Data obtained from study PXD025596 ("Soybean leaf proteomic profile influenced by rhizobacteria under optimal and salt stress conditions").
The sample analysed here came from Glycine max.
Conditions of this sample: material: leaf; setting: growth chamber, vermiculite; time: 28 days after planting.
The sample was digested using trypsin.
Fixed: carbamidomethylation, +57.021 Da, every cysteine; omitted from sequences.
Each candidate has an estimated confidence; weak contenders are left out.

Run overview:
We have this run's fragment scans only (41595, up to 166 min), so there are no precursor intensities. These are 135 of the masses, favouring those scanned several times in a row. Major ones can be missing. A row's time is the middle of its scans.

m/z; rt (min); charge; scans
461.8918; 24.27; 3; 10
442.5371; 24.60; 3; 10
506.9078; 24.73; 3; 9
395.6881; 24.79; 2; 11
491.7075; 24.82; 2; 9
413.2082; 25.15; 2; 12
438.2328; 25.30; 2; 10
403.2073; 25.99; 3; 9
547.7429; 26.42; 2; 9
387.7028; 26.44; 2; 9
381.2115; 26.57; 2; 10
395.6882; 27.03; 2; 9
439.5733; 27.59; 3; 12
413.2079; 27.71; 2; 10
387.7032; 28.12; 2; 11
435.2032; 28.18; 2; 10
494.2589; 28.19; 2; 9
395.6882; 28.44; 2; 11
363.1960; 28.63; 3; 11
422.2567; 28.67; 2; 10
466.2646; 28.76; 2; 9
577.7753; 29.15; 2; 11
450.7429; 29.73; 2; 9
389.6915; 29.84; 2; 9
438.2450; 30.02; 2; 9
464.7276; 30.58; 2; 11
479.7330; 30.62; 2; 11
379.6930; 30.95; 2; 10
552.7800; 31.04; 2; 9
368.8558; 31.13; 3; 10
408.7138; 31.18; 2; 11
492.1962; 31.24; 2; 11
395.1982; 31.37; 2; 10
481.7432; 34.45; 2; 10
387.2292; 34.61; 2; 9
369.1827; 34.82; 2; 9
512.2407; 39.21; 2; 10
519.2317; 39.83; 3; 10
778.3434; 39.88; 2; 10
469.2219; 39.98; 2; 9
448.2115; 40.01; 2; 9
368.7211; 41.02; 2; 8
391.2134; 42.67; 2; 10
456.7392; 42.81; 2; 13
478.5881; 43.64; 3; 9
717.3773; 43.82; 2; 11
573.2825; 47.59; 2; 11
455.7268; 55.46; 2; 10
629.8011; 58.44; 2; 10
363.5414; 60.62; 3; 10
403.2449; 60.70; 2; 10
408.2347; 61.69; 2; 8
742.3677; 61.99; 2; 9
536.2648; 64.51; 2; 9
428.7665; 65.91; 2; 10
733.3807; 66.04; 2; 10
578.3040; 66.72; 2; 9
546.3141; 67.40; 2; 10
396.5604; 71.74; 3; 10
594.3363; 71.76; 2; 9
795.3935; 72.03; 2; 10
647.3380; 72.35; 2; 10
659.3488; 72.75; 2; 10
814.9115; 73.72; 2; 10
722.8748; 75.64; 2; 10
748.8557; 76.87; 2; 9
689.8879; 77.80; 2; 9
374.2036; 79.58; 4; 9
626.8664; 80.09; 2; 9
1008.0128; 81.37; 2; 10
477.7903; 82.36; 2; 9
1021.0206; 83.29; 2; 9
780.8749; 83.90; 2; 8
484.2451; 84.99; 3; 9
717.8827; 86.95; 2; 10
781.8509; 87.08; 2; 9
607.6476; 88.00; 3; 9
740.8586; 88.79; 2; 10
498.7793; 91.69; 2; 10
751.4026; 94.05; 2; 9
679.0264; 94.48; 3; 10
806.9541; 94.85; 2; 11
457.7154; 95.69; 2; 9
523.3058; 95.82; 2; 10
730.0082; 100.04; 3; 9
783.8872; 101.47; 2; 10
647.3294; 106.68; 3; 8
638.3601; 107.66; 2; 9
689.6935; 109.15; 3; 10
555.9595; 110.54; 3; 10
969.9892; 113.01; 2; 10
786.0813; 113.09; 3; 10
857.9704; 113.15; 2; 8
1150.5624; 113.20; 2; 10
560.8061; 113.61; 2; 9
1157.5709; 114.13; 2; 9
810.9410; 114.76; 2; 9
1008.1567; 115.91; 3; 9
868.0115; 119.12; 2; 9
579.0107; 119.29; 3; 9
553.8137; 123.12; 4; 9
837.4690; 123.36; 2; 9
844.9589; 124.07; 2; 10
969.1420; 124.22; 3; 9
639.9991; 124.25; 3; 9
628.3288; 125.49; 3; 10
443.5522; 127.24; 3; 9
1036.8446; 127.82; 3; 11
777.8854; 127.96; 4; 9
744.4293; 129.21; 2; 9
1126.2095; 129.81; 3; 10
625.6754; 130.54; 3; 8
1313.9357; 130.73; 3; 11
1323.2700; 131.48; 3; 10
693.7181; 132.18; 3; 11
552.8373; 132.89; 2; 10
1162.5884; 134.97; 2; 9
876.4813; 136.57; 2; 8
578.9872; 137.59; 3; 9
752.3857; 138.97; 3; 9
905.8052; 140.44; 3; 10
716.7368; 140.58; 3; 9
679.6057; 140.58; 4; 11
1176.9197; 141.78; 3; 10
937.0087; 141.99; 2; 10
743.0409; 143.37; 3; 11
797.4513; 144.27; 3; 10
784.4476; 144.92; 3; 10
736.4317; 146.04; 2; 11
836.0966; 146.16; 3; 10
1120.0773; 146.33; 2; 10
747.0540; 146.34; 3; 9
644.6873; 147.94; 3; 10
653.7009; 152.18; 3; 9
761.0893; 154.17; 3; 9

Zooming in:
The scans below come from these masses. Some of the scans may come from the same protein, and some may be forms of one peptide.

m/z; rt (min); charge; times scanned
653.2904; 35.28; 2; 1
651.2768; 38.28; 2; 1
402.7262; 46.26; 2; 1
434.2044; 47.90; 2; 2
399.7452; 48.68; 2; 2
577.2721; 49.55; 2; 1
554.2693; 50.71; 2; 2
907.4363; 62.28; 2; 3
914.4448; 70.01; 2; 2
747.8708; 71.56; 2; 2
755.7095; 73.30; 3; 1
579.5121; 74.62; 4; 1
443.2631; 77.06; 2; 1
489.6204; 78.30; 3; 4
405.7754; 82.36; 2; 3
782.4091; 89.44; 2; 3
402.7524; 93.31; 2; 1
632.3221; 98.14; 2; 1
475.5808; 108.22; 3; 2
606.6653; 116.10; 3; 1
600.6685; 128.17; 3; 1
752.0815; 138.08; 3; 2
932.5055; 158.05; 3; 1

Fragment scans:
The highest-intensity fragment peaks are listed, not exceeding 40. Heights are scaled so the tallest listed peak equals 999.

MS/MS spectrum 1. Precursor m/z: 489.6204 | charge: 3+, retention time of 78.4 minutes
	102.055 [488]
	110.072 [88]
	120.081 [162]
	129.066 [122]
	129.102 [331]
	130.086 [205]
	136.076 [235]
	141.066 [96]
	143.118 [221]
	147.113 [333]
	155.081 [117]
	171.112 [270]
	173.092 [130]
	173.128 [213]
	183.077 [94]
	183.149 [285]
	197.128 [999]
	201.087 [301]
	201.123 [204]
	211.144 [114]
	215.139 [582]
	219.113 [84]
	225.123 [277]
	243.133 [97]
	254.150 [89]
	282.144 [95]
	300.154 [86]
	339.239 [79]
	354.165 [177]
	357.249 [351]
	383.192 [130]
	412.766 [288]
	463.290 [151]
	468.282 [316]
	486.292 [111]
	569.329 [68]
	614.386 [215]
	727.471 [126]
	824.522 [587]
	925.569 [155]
Hits:
* ELEAVTPIKEPLK (prob. 99%)
Labelled peaks: [(147.11, "y(1)"), (357.25, "y(3)"), (486.29, "y(4)"), (614.39, "y(5)"), (727.47, "y(6)"), (824.52, "y(7)"), (412.77, "y(7)^2+"), (925.57, "y(8)"), (463.29, "y(8)^2+"), (243.13, "b(2)"), (129.10, "y(1)-H2O"), (130.09, "y(1)-NH3"), (339.24, "y(3)-H2O"), (468.28, "y(4)-H2O"), (225.12, "b(2)-H2O"), (354.17, "b(3)-H2O"), (102.06, "a(1)"), (215.14, "a(2)"), (143.12, "internal-AV-CO"), (171.11, "internal-AV"), (173.09, "internal-EA-CO"), (173.13, "internal-VT-CO"), (183.08, "internal-EA-H2O"), (183.15, "internal-PI-CO"), (201.09, "internal-EA"), (201.12, "internal-VT"), (211.14, "internal-PI"), (282.14, "internal-EAV-H2O"), (300.15, "internal-EAV")]

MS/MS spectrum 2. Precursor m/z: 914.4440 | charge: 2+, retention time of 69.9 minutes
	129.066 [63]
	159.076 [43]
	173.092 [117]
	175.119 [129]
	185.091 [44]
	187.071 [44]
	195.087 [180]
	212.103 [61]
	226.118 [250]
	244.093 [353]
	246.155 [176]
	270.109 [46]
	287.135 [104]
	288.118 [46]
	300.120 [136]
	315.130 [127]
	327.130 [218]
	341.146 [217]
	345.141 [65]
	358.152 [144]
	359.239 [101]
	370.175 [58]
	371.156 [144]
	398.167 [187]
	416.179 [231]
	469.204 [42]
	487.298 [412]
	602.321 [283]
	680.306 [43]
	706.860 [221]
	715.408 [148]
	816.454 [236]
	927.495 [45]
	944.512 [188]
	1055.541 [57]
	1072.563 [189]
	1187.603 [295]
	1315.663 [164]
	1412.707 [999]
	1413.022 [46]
Hits:
* GADATPQDQQTIDQIAR (prob. 99%)
Labelled peaks: [(175.12, "y(1)"), (246.16, "y(2)"), (359.24, "y(3)"), (487.30, "y(4)"), (602.32, "y(5)"), (715.41, "y(6)"), (816.45, "y(7)"), (944.51, "y(8)"), (1072.56, "y(9)"), (1187.60, "y(10)"), (1315.66, "y(11)"), (1412.71, "y(12)"), (706.86, "y(12)^2+"), (129.07, "b(2)"), (244.09, "b(3)"), (315.13, "b(4)"), (416.18, "b(5)"), (927.50, "y(8)-NH3"), (1055.54, "y(9)-NH3"), (398.17, "b(5)-H2O"), (287.14, "a(4)"), (159.08, "internal-AD-CO"), (173.09, "internal-AT"), (187.07, "internal-AD"), (226.12, "internal-PQ"), (270.11, "internal-DAT-H2O"), (288.12, "internal-DAT"), (341.15, "internal-PQD"), (469.20, "internal-PQDQ")]

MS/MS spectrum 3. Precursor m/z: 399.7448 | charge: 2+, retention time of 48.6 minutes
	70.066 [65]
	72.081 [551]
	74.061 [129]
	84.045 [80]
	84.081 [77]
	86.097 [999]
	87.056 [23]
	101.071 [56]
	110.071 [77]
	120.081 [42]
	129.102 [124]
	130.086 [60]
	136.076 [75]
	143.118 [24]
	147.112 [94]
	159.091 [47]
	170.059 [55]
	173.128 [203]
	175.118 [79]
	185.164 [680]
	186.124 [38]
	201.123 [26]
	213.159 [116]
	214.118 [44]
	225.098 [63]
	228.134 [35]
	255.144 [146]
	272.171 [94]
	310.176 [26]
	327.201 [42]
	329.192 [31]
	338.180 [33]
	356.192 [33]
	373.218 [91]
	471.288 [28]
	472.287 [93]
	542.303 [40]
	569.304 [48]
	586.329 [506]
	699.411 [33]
Hits:
* VINVTPR (prob. 99%)
Labelled peaks: [(175.12, "y(1)"), (272.17, "y(2)"), (373.22, "y(3)"), (472.29, "y(4)"), (586.33, "y(5)"), (699.41, "y(6)"), (213.16, "b(2)"), (327.20, "b(3)"), (255.14, "y(2)-NH3"), (356.19, "y(3)-NH3"), (228.13, "y(4)-NH3^2+"), (569.30, "y(5)-NH3"), (310.18, "b(3)-NH3"), (185.16, "a(2)"), (173.13, "internal-VT-CO"), (186.12, "internal-NV-CO"), (201.12, "internal-VT"), (214.12, "internal-NV"), (70.07, "imm P"), (72.08, "imm V"), (74.06, "imm T"), (86.10, "imm L/I"), (87.06, "imm N")]

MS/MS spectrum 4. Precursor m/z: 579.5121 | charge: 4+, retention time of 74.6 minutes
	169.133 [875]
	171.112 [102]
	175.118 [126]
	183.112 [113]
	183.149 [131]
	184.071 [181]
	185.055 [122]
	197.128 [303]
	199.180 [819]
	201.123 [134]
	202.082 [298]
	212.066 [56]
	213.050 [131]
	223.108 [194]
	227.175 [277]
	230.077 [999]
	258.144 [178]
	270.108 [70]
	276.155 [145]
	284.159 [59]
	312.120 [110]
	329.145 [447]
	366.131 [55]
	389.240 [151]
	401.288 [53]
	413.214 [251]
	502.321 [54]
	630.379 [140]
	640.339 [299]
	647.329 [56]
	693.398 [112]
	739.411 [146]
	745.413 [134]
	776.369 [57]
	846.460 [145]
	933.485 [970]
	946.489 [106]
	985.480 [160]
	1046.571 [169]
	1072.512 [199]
Hits:
* NDVPVSYDESHSMDVGGLHEK (prob. 90%)
Labelled peaks: [(276.16, "y(2)"), (413.21, "y(3)"), (640.34, "y(6)"), (739.41, "y(7)"), (985.48, "y(9)"), (1072.51, "y(10)"), (230.08, "b(2)"), (329.15, "b(3)"), (258.14, "y(2)-H2O"), (212.07, "b(2)-H2O"), (213.05, "b(2)-NH3"), (312.12, "b(3)-NH3"), (202.08, "a(2)"), (284.16, "internal-PVS"), (366.13, "internal-SYD")]

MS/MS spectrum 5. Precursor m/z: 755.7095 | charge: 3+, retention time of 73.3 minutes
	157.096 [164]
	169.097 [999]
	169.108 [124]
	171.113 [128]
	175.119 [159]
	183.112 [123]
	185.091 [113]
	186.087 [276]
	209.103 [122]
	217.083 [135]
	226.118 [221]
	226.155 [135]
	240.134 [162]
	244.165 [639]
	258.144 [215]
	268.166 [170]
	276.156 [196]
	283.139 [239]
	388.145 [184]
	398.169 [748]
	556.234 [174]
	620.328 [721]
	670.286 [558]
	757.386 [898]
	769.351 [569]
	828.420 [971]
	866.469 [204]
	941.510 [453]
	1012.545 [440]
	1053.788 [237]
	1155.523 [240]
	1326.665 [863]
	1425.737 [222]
Hits:
* GLPAGGDSANVGQEAIAHGSTVEK (prob. 90%)
Labelled peaks: [(276.16, "y(2)"), (620.33, "y(6)"), (757.39, "y(7)"), (828.42, "y(8)"), (941.51, "y(9)"), (1012.55, "y(10)"), (1326.67, "y(13)"), (1425.74, "y(14)"), (171.11, "b(2)"), (268.17, "b(3)"), (258.14, "y(2)-H2O"), (157.10, "internal-VG"), (169.10, "internal-PA"), (186.09, "internal-AN"), (209.10, "internal-AH"), (226.12, "internal-PAG"), (283.14, "internal-PAGG"), (388.15, "internal-DSAN"), (398.17, "internal-PAGGD")]

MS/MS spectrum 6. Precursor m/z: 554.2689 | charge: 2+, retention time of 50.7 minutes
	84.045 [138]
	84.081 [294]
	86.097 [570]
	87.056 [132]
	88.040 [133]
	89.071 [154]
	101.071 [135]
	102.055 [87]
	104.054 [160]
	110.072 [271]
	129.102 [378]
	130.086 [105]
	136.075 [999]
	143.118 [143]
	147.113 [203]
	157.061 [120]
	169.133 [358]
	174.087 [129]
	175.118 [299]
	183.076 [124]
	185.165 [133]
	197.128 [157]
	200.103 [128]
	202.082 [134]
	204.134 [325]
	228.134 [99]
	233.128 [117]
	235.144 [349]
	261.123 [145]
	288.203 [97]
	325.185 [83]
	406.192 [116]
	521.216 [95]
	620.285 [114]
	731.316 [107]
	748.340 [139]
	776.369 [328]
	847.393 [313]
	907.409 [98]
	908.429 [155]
Hits:
* YPVQVDSDGK (prob. 99%)
Labelled peaks: [(147.11, "y(1)"), (204.13, "y(2)"), (406.19, "y(4)"), (521.22, "y(5)"), (620.29, "y(6)"), (748.34, "y(7)"), (261.12, "b(2)"), (129.10, "y(1)-H2O"), (130.09, "y(1)-NH3"), (731.32, "y(7)-NH3"), (233.13, "a(2)"), (325.19, "internal-PVQ"), (84.05, "imm Q-NH3"), (84.08, "imm K-NH3"), (88.04, "imm D"), (101.07, "imm Q"), (136.08, "imm Y")]

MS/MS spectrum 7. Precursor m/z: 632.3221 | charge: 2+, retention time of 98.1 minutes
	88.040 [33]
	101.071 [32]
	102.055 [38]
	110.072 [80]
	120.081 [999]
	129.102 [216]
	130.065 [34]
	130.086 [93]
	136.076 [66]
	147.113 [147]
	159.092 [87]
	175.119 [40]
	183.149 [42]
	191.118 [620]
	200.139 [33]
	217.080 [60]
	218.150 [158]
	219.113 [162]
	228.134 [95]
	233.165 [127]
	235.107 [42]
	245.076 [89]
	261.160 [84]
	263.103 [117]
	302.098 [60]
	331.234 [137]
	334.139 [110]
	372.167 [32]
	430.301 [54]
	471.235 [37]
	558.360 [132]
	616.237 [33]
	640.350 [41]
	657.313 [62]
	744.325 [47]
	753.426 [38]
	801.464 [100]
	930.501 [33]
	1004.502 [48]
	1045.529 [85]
Hits:
* AFDEGWGAVIAK (prob. 99%)
Labelled peaks: [(147.11, "y(1)"), (218.15, "y(2)"), (331.23, "y(3)"), (430.30, "y(4)"), (558.36, "y(6)"), (801.46, "y(8)"), (930.50, "y(9)"), (1045.53, "y(10)"), (219.11, "b(2)"), (334.14, "b(3)"), (129.10, "y(1)-H2O"), (130.09, "y(1)-NH3"), (200.14, "y(2)-H2O"), (191.12, "a(2)"), (217.08, "internal-DE-CO"), (228.13, "internal-GAV"), (235.11, "internal-FD-CO"), (245.08, "internal-DE"), (263.10, "internal-FD"), (302.10, "internal-DEG"), (372.17, "internal-GWGA"), (88.04, "imm D"), (102.06, "imm E"), (120.08, "imm F"), (159.09, "imm W")]

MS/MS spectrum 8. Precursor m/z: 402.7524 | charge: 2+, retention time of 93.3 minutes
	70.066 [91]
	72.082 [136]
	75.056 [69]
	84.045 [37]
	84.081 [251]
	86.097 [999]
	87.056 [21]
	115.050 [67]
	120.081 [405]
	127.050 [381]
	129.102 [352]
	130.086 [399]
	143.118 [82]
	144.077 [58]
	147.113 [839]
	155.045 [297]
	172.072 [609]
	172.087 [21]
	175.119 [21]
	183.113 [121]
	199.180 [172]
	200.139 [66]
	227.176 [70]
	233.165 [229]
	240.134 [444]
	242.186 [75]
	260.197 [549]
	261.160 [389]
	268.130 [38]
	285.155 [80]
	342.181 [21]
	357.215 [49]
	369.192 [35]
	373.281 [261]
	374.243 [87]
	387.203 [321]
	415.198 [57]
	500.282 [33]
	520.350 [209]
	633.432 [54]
Hits:
* GNLFILK (prob. 98%)
Labelled peaks: [(147.11, "y(1)"), (260.20, "y(2)"), (373.28, "y(3)"), (520.35, "y(4)"), (633.43, "y(5)"), (374.24, "y(6)^2+"), (172.07, "b(2)"), (285.16, "b(3)"), (129.10, "y(1)-H2O"), (130.09, "y(1)-NH3"), (242.19, "y(2)-H2O"), (155.05, "b(2)-NH3"), (268.13, "b(3)-NH3"), (415.20, "b(4)-NH3"), (144.08, "a(2)"), (199.18, "internal-IL-CO"), (227.18, "internal-IL"), (233.17, "internal-LF-CO"), (261.16, "internal-LF"), (84.08, "imm K-NH3"), (86.10, "imm L/I"), (87.06, "imm N"), (120.08, "imm F")]

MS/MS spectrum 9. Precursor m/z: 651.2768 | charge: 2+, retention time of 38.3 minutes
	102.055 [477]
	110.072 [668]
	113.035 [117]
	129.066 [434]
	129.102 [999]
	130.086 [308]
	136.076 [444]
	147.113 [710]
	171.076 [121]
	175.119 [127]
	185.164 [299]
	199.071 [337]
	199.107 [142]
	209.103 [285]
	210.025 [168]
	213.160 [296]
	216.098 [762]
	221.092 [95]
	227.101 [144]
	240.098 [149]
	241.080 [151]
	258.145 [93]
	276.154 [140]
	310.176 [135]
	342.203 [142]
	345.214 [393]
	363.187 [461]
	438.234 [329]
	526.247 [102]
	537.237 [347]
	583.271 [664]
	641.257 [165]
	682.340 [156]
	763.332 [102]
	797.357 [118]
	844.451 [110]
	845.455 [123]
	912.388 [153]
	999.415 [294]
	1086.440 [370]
Hits:
* TNSSDDVGYSEK (prob. 99%)
Labelled peaks: [(147.11, "y(1)"), (276.15, "y(2)"), (363.19, "y(3)"), (526.25, "y(4)"), (583.27, "y(5)"), (682.34, "y(6)"), (797.36, "y(7)"), (912.39, "y(8)"), (999.42, "y(9)"), (1086.44, "y(10)"), (216.10, "b(2)"), (129.10, "y(1)-H2O"), (130.09, "y(1)-NH3"), (258.15, "y(2)-H2O"), (199.07, "b(2)-NH3"), (221.09, "internal-GY"), (102.06, "imm E"), (136.08, "imm Y")]

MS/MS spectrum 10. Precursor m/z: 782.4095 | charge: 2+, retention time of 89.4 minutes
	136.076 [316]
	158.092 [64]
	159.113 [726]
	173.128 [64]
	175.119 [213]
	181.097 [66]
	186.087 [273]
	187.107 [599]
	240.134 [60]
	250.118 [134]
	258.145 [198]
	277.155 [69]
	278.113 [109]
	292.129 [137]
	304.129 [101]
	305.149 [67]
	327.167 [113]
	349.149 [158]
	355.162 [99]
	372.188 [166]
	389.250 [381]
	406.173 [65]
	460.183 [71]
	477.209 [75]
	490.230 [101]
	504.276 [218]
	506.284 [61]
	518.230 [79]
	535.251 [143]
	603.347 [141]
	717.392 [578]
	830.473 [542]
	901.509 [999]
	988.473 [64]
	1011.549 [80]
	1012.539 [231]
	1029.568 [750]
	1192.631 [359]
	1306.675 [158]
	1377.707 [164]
Hits:
* SVANYQAINVDTLR (prob. 99%)
Labelled peaks: [(175.12, "y(1)"), (389.25, "y(3)"), (504.28, "y(4)"), (603.35, "y(5)"), (717.39, "y(6)"), (830.47, "y(7)"), (901.51, "y(8)"), (1029.57, "y(9)"), (1192.63, "y(10)"), (1306.68, "y(11)"), (1377.71, "y(12)"), (187.11, "b(2)"), (258.15, "b(3)"), (372.19, "b(4)"), (535.25, "b(5)"), (158.09, "y(1)-NH3"), (1011.55, "y(9)-H2O"), (1012.54, "y(9)-NH3"), (506.28, "y(9)-H2O^2+"), (240.13, "b(3)-H2O"), (355.16, "b(4)-NH3"), (159.11, "a(2)"), (186.09, "internal-AN"), (250.12, "internal-NY-CO"), (278.11, "internal-NY"), (292.13, "internal-YQ"), (349.15, "internal-ANY"), (406.17, "internal-NYQ"), (477.21, "internal-ANYQ"), (136.08, "imm Y")]

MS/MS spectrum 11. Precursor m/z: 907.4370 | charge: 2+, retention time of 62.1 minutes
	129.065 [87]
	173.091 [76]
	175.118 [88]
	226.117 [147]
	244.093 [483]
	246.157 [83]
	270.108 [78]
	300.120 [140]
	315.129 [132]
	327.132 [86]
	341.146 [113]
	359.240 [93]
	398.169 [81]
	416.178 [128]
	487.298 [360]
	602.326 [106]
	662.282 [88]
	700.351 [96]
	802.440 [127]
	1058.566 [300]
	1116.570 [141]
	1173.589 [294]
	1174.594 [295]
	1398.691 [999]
Hits:
* GADATPQDQQTVDQIAR (prob. 99%)
Labelled peaks: [(175.12, "y(1)"), (246.16, "y(2)"), (359.24, "y(3)"), (487.30, "y(4)"), (602.33, "y(5)"), (802.44, "y(7)"), (1058.57, "y(9)"), (1173.59, "y(10)"), (1398.69, "y(12)"), (129.07, "b(2)"), (244.09, "b(3)"), (315.13, "b(4)"), (416.18, "b(5)"), (398.17, "b(5)-H2O"), (173.09, "internal-AT"), (226.12, "internal-PQ"), (341.15, "internal-PQD"), (1174.59, "y(10) isotope")]

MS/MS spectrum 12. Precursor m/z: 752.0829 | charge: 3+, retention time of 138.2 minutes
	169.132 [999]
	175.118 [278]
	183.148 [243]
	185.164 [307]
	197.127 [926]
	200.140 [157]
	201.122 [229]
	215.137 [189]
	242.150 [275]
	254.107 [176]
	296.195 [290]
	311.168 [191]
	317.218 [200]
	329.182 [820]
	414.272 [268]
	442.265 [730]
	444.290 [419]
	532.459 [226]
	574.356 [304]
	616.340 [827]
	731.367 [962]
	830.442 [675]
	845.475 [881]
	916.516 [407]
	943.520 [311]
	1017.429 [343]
Hits:
* LTNIIIQQLDDAAGDVSGLAVK (prob. 90%)
Labelled peaks: [(317.22, "y(3)"), (574.36, "y(6)"), (845.48, "y(9)"), (916.52, "y(10)"), (215.14, "b(2)"), (329.18, "b(3)"), (442.27, "b(4)"), (197.13, "b(2)-H2O"), (311.17, "b(3)-H2O"), (414.27, "a(4)"), (242.15, "internal-GLA")]
Likely interfering peptide: M[Oxidation]PTFFETFPVVLVDGDGIVR/3 at m/z 752.39, with y(1) 175.12, y(4) 444.29, y(6) 616.34, y(7) 731.37, y(8) 830.44, y(9) 943.52

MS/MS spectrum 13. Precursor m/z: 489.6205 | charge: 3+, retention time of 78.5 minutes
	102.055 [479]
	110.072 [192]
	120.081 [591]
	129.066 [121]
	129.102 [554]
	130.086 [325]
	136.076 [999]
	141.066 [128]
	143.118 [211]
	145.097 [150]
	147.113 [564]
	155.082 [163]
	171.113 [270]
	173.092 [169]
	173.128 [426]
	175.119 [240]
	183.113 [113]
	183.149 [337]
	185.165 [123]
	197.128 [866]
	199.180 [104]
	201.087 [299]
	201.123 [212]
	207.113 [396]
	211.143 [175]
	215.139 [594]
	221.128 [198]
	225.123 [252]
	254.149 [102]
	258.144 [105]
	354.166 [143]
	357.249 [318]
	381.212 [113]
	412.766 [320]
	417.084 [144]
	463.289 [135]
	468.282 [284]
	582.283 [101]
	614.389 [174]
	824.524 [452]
Same precursor as scan 1 and at about the same time. Recurring here: that scan's y(1), y(3), y(5), y(7), y(7)^2+ and y(8)^2+.
Hits:
* ELEAVTPIKEPLK (prob. 90%)
Labelled peaks: [(147.11, "y(1)"), (357.25, "y(3)"), (614.39, "y(5)"), (824.52, "y(7)"), (412.77, "y(7)^2+"), (463.29, "y(8)^2+"), (129.10, "y(1)-H2O"), (130.09, "y(1)-NH3"), (468.28, "y(4)-H2O"), (225.12, "b(2)-H2O"), (354.17, "b(3)-H2O"), (102.06, "a(1)"), (215.14, "a(2)")]

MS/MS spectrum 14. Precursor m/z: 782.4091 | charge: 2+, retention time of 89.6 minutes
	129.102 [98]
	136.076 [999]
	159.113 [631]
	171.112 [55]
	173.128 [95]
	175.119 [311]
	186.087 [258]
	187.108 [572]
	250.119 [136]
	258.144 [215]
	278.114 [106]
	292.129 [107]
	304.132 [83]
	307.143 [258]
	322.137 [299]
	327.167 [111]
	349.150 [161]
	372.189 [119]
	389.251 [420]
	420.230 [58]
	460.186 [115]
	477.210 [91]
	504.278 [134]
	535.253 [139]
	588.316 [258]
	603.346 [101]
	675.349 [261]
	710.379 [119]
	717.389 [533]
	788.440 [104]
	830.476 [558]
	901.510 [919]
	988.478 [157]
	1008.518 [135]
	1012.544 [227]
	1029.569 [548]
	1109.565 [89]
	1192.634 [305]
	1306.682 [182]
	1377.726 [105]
Same precursor as scan 10 and at about the same time. Shared peaks include that scan's y(4), y(5), y(6), y(7), y(8), y(9), y(10) and y(11).
Hits:
* SVANYQAINVDTLR (prob. 99%)
Labelled peaks: [(175.12, "y(1)"), (389.25, "y(3)"), (504.28, "y(4)"), (603.35, "y(5)"), (717.39, "y(6)"), (830.48, "y(7)"), (901.51, "y(8)"), (1029.57, "y(9)"), (1192.63, "y(10)"), (1306.68, "y(11)"), (187.11, "b(2)"), (258.14, "b(3)"), (372.19, "b(4)"), (535.25, "b(5)"), (1012.54, "y(9)-NH3"), (159.11, "a(2)"), (171.11, "internal-VA"), (186.09, "internal-AN"), (250.12, "internal-NY-CO"), (278.11, "internal-NY"), (292.13, "internal-YQ"), (349.15, "internal-ANY"), (477.21, "internal-ANYQ"), (136.08, "imm Y")]
Likely interfering peptide: TGYMTGYISPAICK/2 at m/z 781.37, with y(2) 307.14, b(3) 322.14, y(3) 420.23, y(5) 588.32, y(6) 675.35, y(9) 1008.52, y(10) 1109.57

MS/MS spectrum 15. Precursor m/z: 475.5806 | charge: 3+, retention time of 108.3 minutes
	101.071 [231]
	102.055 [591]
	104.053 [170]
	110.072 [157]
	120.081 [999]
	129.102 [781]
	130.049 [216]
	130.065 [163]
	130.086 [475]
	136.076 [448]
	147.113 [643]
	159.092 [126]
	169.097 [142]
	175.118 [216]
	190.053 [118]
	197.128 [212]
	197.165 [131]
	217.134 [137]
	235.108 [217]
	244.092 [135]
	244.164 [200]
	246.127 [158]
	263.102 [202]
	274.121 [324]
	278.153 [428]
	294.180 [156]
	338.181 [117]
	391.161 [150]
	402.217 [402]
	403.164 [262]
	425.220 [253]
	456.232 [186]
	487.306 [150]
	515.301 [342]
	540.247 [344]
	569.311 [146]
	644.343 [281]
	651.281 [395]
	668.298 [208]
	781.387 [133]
Hits:
* KLCLELQDFMK (prob. 99%)
Labelled peaks: [(147.11, "y(1)"), (278.15, "y(2)"), (425.22, "y(3)"), (540.25, "y(4)"), (668.30, "y(5)"), (781.39, "y(6)"), (402.22, "b(3)"), (515.30, "b(4)"), (644.34, "b(5)"), (129.10, "y(1)-H2O"), (130.09, "y(1)-NH3"), (651.28, "y(5)-NH3"), (487.31, "a(4)"), (235.11, "internal-DF-CO"), (244.09, "internal-QD"), (246.13, "internal-LC-CO"), (263.10, "internal-DF"), (274.12, "internal-LC"), (391.16, "internal-QDF"), (403.16, "internal-CLE"), (101.07, "imm Q"), (102.06, "imm E"), (104.05, "imm M"), (120.08, "imm F")]

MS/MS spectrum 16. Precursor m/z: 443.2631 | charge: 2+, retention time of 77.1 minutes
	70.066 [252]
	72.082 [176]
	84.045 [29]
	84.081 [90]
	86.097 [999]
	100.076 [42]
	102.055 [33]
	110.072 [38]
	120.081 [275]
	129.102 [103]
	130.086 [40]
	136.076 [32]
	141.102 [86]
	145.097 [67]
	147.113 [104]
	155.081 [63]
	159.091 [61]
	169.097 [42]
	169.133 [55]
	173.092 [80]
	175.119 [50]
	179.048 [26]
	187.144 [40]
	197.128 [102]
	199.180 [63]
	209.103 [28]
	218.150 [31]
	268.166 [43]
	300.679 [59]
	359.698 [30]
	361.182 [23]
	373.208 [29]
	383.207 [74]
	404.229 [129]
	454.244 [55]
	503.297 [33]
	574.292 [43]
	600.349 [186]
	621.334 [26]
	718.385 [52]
Hits:
* ATIPVWAK (prob. 99%)
Labelled peaks: [(147.11, "y(1)"), (218.15, "y(2)"), (404.23, "y(3)"), (503.30, "y(4)"), (600.35, "y(5)"), (300.68, "y(5)^2+"), (173.09, "b(2)"), (129.10, "y(1)-H2O"), (130.09, "y(1)-NH3"), (155.08, "b(2)-H2O"), (268.17, "b(3)-H2O"), (145.10, "a(2)"), (169.13, "internal-PV-CO"), (197.13, "internal-PV"), (383.21, "internal-PVW"), (454.24, "internal-PVWA"), (70.07, "imm P"), (72.08, "imm V"), (84.08, "imm K-NH3"), (86.10, "imm L/I"), (159.09, "imm W")]

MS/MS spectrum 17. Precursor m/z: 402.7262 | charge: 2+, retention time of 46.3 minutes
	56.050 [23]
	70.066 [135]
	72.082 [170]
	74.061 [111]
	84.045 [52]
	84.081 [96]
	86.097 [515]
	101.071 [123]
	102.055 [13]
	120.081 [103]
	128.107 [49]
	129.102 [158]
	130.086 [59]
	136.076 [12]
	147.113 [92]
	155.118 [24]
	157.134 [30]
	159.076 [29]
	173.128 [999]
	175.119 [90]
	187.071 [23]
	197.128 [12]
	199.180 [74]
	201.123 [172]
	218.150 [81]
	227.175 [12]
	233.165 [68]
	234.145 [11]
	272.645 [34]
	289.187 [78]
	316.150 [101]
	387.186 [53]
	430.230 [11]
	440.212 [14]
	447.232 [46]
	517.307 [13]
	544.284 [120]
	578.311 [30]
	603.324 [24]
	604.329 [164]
Hits:
* TVSLDAAK (prob. 99%)
Labelled peaks: [(147.11, "y(1)"), (218.15, "y(2)"), (289.19, "y(3)"), (604.33, "y(6)"), (201.12, "b(2)"), (129.10, "y(1)-H2O"), (130.09, "y(1)-NH3"), (387.19, "y(4)-NH3"), (74.06, "a(1)"), (173.13, "a(2)"), (159.08, "internal-DA-CO"), (187.07, "internal-DA"), (316.15, "internal-SLD"), (72.08, "imm V"), (84.08, "imm K-NH3"), (86.10, "imm L/I")]

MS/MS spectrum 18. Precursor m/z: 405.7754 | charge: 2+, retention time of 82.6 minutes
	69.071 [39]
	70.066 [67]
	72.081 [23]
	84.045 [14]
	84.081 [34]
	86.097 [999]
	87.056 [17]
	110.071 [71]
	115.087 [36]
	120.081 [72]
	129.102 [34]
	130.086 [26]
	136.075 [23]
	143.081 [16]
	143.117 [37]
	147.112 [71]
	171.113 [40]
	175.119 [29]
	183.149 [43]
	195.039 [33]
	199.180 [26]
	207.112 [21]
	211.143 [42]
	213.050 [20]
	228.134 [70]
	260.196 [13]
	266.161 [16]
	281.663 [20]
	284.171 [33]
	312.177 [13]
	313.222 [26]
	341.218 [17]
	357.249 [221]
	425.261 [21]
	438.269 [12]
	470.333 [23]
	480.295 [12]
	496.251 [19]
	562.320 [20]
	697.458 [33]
Hits:
* IGGIIPIK (prob. 99%)
Labelled peaks: [(147.11, "y(1)"), (260.20, "y(2)"), (357.25, "y(3)"), (470.33, "y(4)"), (697.46, "y(7)"), (171.11, "b(2)"), (228.13, "b(3)"), (341.22, "b(4)"), (129.10, "y(1)-H2O"), (130.09, "y(1)-NH3"), (143.12, "a(2)"), (313.22, "a(4)"), (183.15, "internal-IP-CO"), (211.14, "internal-IP"), (70.07, "imm P"), (84.08, "imm K-NH3"), (86.10, "imm L/I")]

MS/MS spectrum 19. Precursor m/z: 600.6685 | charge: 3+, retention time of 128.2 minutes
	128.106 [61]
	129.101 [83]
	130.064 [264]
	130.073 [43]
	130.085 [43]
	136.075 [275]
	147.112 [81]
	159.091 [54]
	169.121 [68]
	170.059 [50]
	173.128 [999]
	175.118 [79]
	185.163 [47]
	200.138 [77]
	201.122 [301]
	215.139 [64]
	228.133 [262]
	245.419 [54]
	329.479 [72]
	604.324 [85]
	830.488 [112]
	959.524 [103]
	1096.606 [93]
Hits:
* TVLNIYHELIQMGLR (prob. 90%)
Labelled peaks: [(175.12, "y(1)"), (604.32, "y(5)"), (830.49, "y(7)"), (959.52, "y(8)"), (1096.61, "y(9)"), (201.12, "b(2)"), (173.13, "a(2)"), (200.14, "internal-LN-CO"), (228.13, "internal-LN"), (136.08, "imm Y")]

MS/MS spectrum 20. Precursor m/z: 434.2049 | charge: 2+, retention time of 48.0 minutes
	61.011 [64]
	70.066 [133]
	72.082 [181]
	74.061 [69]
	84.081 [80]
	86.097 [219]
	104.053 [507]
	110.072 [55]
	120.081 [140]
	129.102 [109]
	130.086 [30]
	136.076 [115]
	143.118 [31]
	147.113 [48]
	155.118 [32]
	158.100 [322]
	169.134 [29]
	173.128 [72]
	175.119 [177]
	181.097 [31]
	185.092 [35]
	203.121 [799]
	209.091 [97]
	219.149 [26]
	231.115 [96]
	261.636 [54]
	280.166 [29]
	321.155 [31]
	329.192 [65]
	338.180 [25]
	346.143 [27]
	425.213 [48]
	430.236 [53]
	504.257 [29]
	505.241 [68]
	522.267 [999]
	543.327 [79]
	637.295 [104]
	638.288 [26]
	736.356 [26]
Hits:
* MVDPSYR (prob. 99%)
Labelled peaks: [(175.12, "y(1)"), (338.18, "y(2)"), (425.21, "y(3)"), (522.27, "y(4)"), (261.64, "y(4)^2+"), (637.30, "y(5)"), (736.36, "y(6)"), (231.12, "b(2)"), (346.14, "b(3)"), (321.16, "y(2)-NH3"), (504.26, "y(4)-H2O"), (505.24, "y(4)-NH3"), (203.12, "a(2)"), (185.09, "internal-PS"), (70.07, "imm P"), (72.08, "imm V"), (104.05, "imm M"), (136.08, "imm Y")]

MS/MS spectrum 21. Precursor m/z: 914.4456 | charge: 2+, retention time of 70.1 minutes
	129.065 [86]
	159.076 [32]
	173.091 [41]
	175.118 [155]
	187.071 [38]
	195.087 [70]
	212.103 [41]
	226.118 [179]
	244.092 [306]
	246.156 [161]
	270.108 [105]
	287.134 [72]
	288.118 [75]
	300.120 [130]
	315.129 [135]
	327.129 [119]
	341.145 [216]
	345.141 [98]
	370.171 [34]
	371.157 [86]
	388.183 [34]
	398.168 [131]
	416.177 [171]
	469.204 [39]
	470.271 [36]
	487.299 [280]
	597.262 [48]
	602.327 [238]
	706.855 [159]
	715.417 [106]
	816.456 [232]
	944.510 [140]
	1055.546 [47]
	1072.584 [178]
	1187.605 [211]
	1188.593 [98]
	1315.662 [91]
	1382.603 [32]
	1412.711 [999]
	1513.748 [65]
The same precursor as scan 2 and at about the same time. Shared peaks include scan 2's y(6), y(7), y(8), y(9), y(10), y(11), y(12) and y(12)^2+.
Hits:
* GADATPQDQQTIDQIAR (prob. 99%)
Labelled peaks: [(175.12, "y(1)"), (246.16, "y(2)"), (487.30, "y(4)"), (602.33, "y(5)"), (715.42, "y(6)"), (816.46, "y(7)"), (944.51, "y(8)"), (1072.58, "y(9)"), (1187.61, "y(10)"), (1315.66, "y(11)"), (1412.71, "y(12)"), (706.86, "y(12)^2+"), (1513.75, "y(13)"), (129.07, "b(2)"), (244.09, "b(3)"), (315.13, "b(4)"), (416.18, "b(5)"), (470.27, "y(4)-NH3"), (1055.55, "y(9)-NH3"), (398.17, "b(5)-H2O"), (287.13, "a(4)"), (388.18, "a(5)"), (159.08, "internal-AD-CO"), (173.09, "internal-AT"), (187.07, "internal-AD"), (226.12, "internal-PQ"), (270.11, "internal-DAT-H2O"), (288.12, "internal-DAT"), (341.15, "internal-PQD"), (469.20, "internal-PQDQ"), (597.26, "internal-PQDQQ")]

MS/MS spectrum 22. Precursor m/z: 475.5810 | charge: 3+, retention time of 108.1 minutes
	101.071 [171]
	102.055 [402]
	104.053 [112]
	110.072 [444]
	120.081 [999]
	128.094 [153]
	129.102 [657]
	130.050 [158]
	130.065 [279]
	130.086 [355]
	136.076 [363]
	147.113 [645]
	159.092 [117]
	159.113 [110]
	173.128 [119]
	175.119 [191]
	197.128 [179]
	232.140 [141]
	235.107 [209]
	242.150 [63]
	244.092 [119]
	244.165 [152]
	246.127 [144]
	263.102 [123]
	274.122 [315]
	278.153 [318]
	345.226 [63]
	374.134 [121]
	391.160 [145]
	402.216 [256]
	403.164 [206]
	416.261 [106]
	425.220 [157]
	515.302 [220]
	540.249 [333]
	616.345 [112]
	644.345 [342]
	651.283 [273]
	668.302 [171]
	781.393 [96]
Same precursor as scan 15 and at about the same time. Recurring here: scan 15's b(4), b(5), y(1), y(2), y(3), y(4), y(5) and y(6).
Hits:
* KLCLELQDFMK (prob. 99%)
Labelled peaks: [(147.11, "y(1)"), (278.15, "y(2)"), (425.22, "y(3)"), (540.25, "y(4)"), (668.30, "y(5)"), (781.39, "y(6)"), (402.22, "b(3)"), (515.30, "b(4)"), (644.35, "b(5)"), (129.10, "y(1)-H2O"), (130.09, "y(1)-NH3"), (651.28, "y(5)-NH3"), (616.35, "a(5)"), (235.11, "internal-DF-CO"), (242.15, "internal-LQ"), (244.09, "internal-QD"), (246.13, "internal-LC-CO"), (263.10, "internal-DF"), (274.12, "internal-LC"), (391.16, "internal-QDF"), (403.16, "internal-CLE"), (101.07, "imm Q"), (102.06, "imm E"), (104.05, "imm M"), (120.08, "imm F")]

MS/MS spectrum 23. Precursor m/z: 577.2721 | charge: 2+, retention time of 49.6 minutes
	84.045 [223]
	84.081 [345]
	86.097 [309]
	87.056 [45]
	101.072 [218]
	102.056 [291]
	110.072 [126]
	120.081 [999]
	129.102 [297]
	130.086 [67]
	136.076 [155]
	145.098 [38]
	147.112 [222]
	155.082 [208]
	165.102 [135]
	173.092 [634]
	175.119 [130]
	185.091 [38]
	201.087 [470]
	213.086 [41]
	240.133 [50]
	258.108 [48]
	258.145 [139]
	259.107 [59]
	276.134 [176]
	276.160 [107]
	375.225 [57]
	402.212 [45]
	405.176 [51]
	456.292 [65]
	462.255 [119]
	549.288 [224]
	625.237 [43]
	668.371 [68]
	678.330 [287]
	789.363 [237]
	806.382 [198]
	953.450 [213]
Hits:
* AEFQESSVEK (prob. 99%)
Labelled peaks: [(147.11, "y(1)"), (276.16, "y(2)"), (375.23, "y(3)"), (462.26, "y(4)"), (549.29, "y(5)"), (678.33, "y(6)"), (806.38, "y(7)"), (953.45, "y(8)"), (201.09, "b(2)"), (129.10, "y(1)-H2O"), (130.09, "y(1)-NH3"), (258.15, "y(2)-H2O"), (789.36, "y(7)-NH3"), (173.09, "a(2)"), (258.11, "internal-QE"), (276.13, "internal-FQ"), (405.18, "internal-EFQ"), (84.05, "imm E-H2O"), (84.08, "imm K-NH3"), (101.07, "imm Q"), (102.06, "imm E"), (120.08, "imm F")]

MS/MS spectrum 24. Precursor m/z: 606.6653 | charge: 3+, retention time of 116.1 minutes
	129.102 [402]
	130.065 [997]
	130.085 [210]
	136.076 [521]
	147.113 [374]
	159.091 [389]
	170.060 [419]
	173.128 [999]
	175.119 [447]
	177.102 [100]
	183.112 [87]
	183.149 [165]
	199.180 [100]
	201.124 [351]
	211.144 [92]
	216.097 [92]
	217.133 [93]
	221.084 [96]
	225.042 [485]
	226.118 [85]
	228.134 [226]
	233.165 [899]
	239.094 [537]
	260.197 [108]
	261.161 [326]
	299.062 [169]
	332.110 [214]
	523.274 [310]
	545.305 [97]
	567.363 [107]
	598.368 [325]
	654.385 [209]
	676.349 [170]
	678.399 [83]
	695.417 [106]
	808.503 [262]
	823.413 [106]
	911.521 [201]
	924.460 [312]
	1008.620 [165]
Hits:
* LFASEDFSLLQGHLLK (prob. 90%)
Labelled peaks: [(147.11, "y(1)"), (260.20, "y(2)"), (567.36, "y(5)"), (695.42, "y(6)"), (808.50, "y(7)"), (1008.62, "y(9)"), (261.16, "b(2)"), (129.10, "y(1)-H2O"), (130.09, "y(1)-NH3"), (678.40, "y(6)-NH3"), (233.17, "a(2)"), (332.11, "internal-SED")]

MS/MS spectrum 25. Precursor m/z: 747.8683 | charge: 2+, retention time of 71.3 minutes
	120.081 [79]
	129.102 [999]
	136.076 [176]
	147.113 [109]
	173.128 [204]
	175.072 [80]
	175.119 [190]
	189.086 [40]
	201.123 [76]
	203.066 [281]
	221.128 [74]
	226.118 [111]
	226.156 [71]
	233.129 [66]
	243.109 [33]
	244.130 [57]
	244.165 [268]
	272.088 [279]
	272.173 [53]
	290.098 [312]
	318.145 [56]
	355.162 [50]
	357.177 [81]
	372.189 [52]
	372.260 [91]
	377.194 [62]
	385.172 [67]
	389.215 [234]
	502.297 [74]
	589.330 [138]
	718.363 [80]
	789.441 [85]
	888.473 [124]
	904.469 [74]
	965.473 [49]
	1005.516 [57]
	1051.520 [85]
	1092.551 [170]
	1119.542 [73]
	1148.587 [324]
Hits:
* SDSISTDSLSINQK (prob. 99%)
Labelled peaks: [(147.11, "y(1)"), (389.22, "y(3)"), (502.30, "y(4)"), (589.33, "y(5)"), (789.44, "y(7)"), (904.47, "y(8)"), (1005.52, "y(9)"), (1092.55, "y(10)"), (203.07, "b(2)"), (290.10, "b(3)"), (129.10, "y(1)-H2O"), (372.19, "y(3)-NH3"), (272.09, "b(3)-H2O"), (385.17, "b(4)-H2O"), (175.07, "a(2)")]

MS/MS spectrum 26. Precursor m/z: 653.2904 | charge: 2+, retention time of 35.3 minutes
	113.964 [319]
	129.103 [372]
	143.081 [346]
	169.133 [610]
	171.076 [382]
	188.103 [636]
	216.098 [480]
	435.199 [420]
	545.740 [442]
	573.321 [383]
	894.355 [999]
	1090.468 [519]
Hits:
* NTPVNEDTCQK (prob. 90%)
Labelled peaks: [(435.20, "y(3)"), (894.36, "y(7)"), (1090.47, "y(9)"), (545.74, "y(9)^2+"), (216.10, "b(2)"), (129.10, "y(1)-H2O"), (188.10, "a(2)")]

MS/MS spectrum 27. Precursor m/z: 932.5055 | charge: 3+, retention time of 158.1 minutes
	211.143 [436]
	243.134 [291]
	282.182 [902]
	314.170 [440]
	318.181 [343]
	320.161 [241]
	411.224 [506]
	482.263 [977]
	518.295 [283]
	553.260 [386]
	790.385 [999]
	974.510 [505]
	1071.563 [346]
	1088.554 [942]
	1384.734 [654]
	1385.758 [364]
Hits:
* LGFLSPGTDVTPIIPALEAIWQNSAGK (prob. 60%)
Labelled peaks: [(790.39, "y(7)"), (974.51, "y(9)"), (1384.73, "y(13)"), (318.18, "b(3)"), (518.30, "b(5)"), (1088.55, "b(11)"), (211.14, "internal-PI"), (243.13, "internal-LE"), (282.18, "internal-IPA"), (314.17, "internal-ALE"), (411.22, "internal-PALE"), (482.26, "internal-PALEA")]

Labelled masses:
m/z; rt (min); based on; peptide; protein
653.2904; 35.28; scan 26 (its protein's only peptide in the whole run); NTPVNEDTCQK; Dolichyl-diphosphooligosaccharide--protein glycosyltransferase subunit 2 (I1L8E9) (rests on one peptide)
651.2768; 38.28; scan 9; TNSSDDVGYSEK; a variant or close relative of SAP domain-containing protein (I1MYV2)
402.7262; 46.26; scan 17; TVSLDAAK; dihydropyrimidine dehydrogenase (NADP(+)) (I1KJ84)
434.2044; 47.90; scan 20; MVDPSYR; Plastid lipid-associated protein/fibrillin conserved domain-containing protein (I1MDP4)
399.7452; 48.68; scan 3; VINVTPR; dihydropyrimidine dehydrogenase (NADP(+)) (I1KJ84)
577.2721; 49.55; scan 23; AEFQESSVEK; Cullin-associated NEDD8-dissociated protein 1 (K7L432)
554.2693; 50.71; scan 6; YPVQVDSDGK; Phospholipase D (I1LI58)
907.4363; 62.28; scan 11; GADATPQDQQTVDQIAR; a variant or close relative of Plastid lipid-associated protein/fibrillin conserved domain-containing protein (I1MDP4)
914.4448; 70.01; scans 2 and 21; GADATPQDQQTIDQIAR; Plastid lipid-associated protein/fibrillin conserved domain-containing protein (I1MDP4)
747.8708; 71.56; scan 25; SDSISTDSLSINQK; SAP domain-containing protein (I1MYV2)
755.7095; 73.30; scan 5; GLPAGGDSANVGQEAIAHGSTVEK; SAP domain-containing protein (I1MYV2)
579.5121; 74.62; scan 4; NDVPVSYDESHSMDVGGLHEK; SAP domain-containing protein (I1MYV2)
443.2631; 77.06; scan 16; ATIPVWAK; dihydropyrimidine dehydrogenase (NADP(+)) (I1KJ84)
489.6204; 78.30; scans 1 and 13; ELEAVTPIKEPLK; Plastid lipid-associated protein/fibrillin conserved domain-containing protein (I1MDP4)
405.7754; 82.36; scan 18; IGGIIPIK; Plastid lipid-associated protein/fibrillin conserved domain-containing protein (I1MDP4)
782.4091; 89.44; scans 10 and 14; SVANYQAINVDTLR; Plastid lipid-associated protein/fibrillin conserved domain-containing protein (I1MDP4)
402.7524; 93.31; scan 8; GNLFILK; Plastid lipid-associated protein/fibrillin conserved domain-containing protein (I1MDP4)
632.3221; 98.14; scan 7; AFDEGWGAVIAK; dihydropyrimidine dehydrogenase (NADP(+)) (I1KJ84)
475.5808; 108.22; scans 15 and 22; KLCLELQDFMK; dihydropyrimidine dehydrogenase (NADP(+)) (I1KJ84)
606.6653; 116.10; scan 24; LFASEDFSLLQGHLLK; Phospholipase D (I1LI58)
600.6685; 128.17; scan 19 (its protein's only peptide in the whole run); TVLNIYHELIQMGLR; Carboxypeptidase (I1JWD2) (rests on one peptide)
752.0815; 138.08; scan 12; LTNIIIQQLDDAAGDVSGLAVK; Cullin-associated NEDD8-dissociated protein 1 (K7L432)
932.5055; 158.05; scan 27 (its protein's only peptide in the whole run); LGFLSPGTDVTPIIPALEAIWQNSAGK (uncertain); Protein kinase domain-containing protein (I1M9R6), if the peptide is right (rests on one peptide)

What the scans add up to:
- Scans 1, 2, 8, 10, 11, 13, 14, 18, 20 and 21: 7 peptides of Plastid lipid-associated protein/fibrillin conserved domain-containing protein (LOC100780001, I1MDP4) or of its close relatives.
- Scans 3, 7, 15, 16, 17 and 22: 5 peptides of dihydropyrimidine dehydrogenase (NADP(+)) (LOC100818990, I1KJ84). These scans cover residues 79-105, 219-226 and 351-361 of its 424 residues.
- Scans 4, 5, 9 and 25: 4 peptides of SAP domain-containing protein (LOC100786288, I1MYV2) or of its close relatives.
- Scans 6 and 24: 2 peptides of Phospholipase D (LOC100814486, I1LI58). These scans cover residues 810-835 of its 866 residues.
- Scans 12 and 23: 2 peptides of Cullin-associated NEDD8-dissociated protein 1 (LOC100806720, K7L432). These scans cover residues 47-68 and 920-929 of its 1217 residues.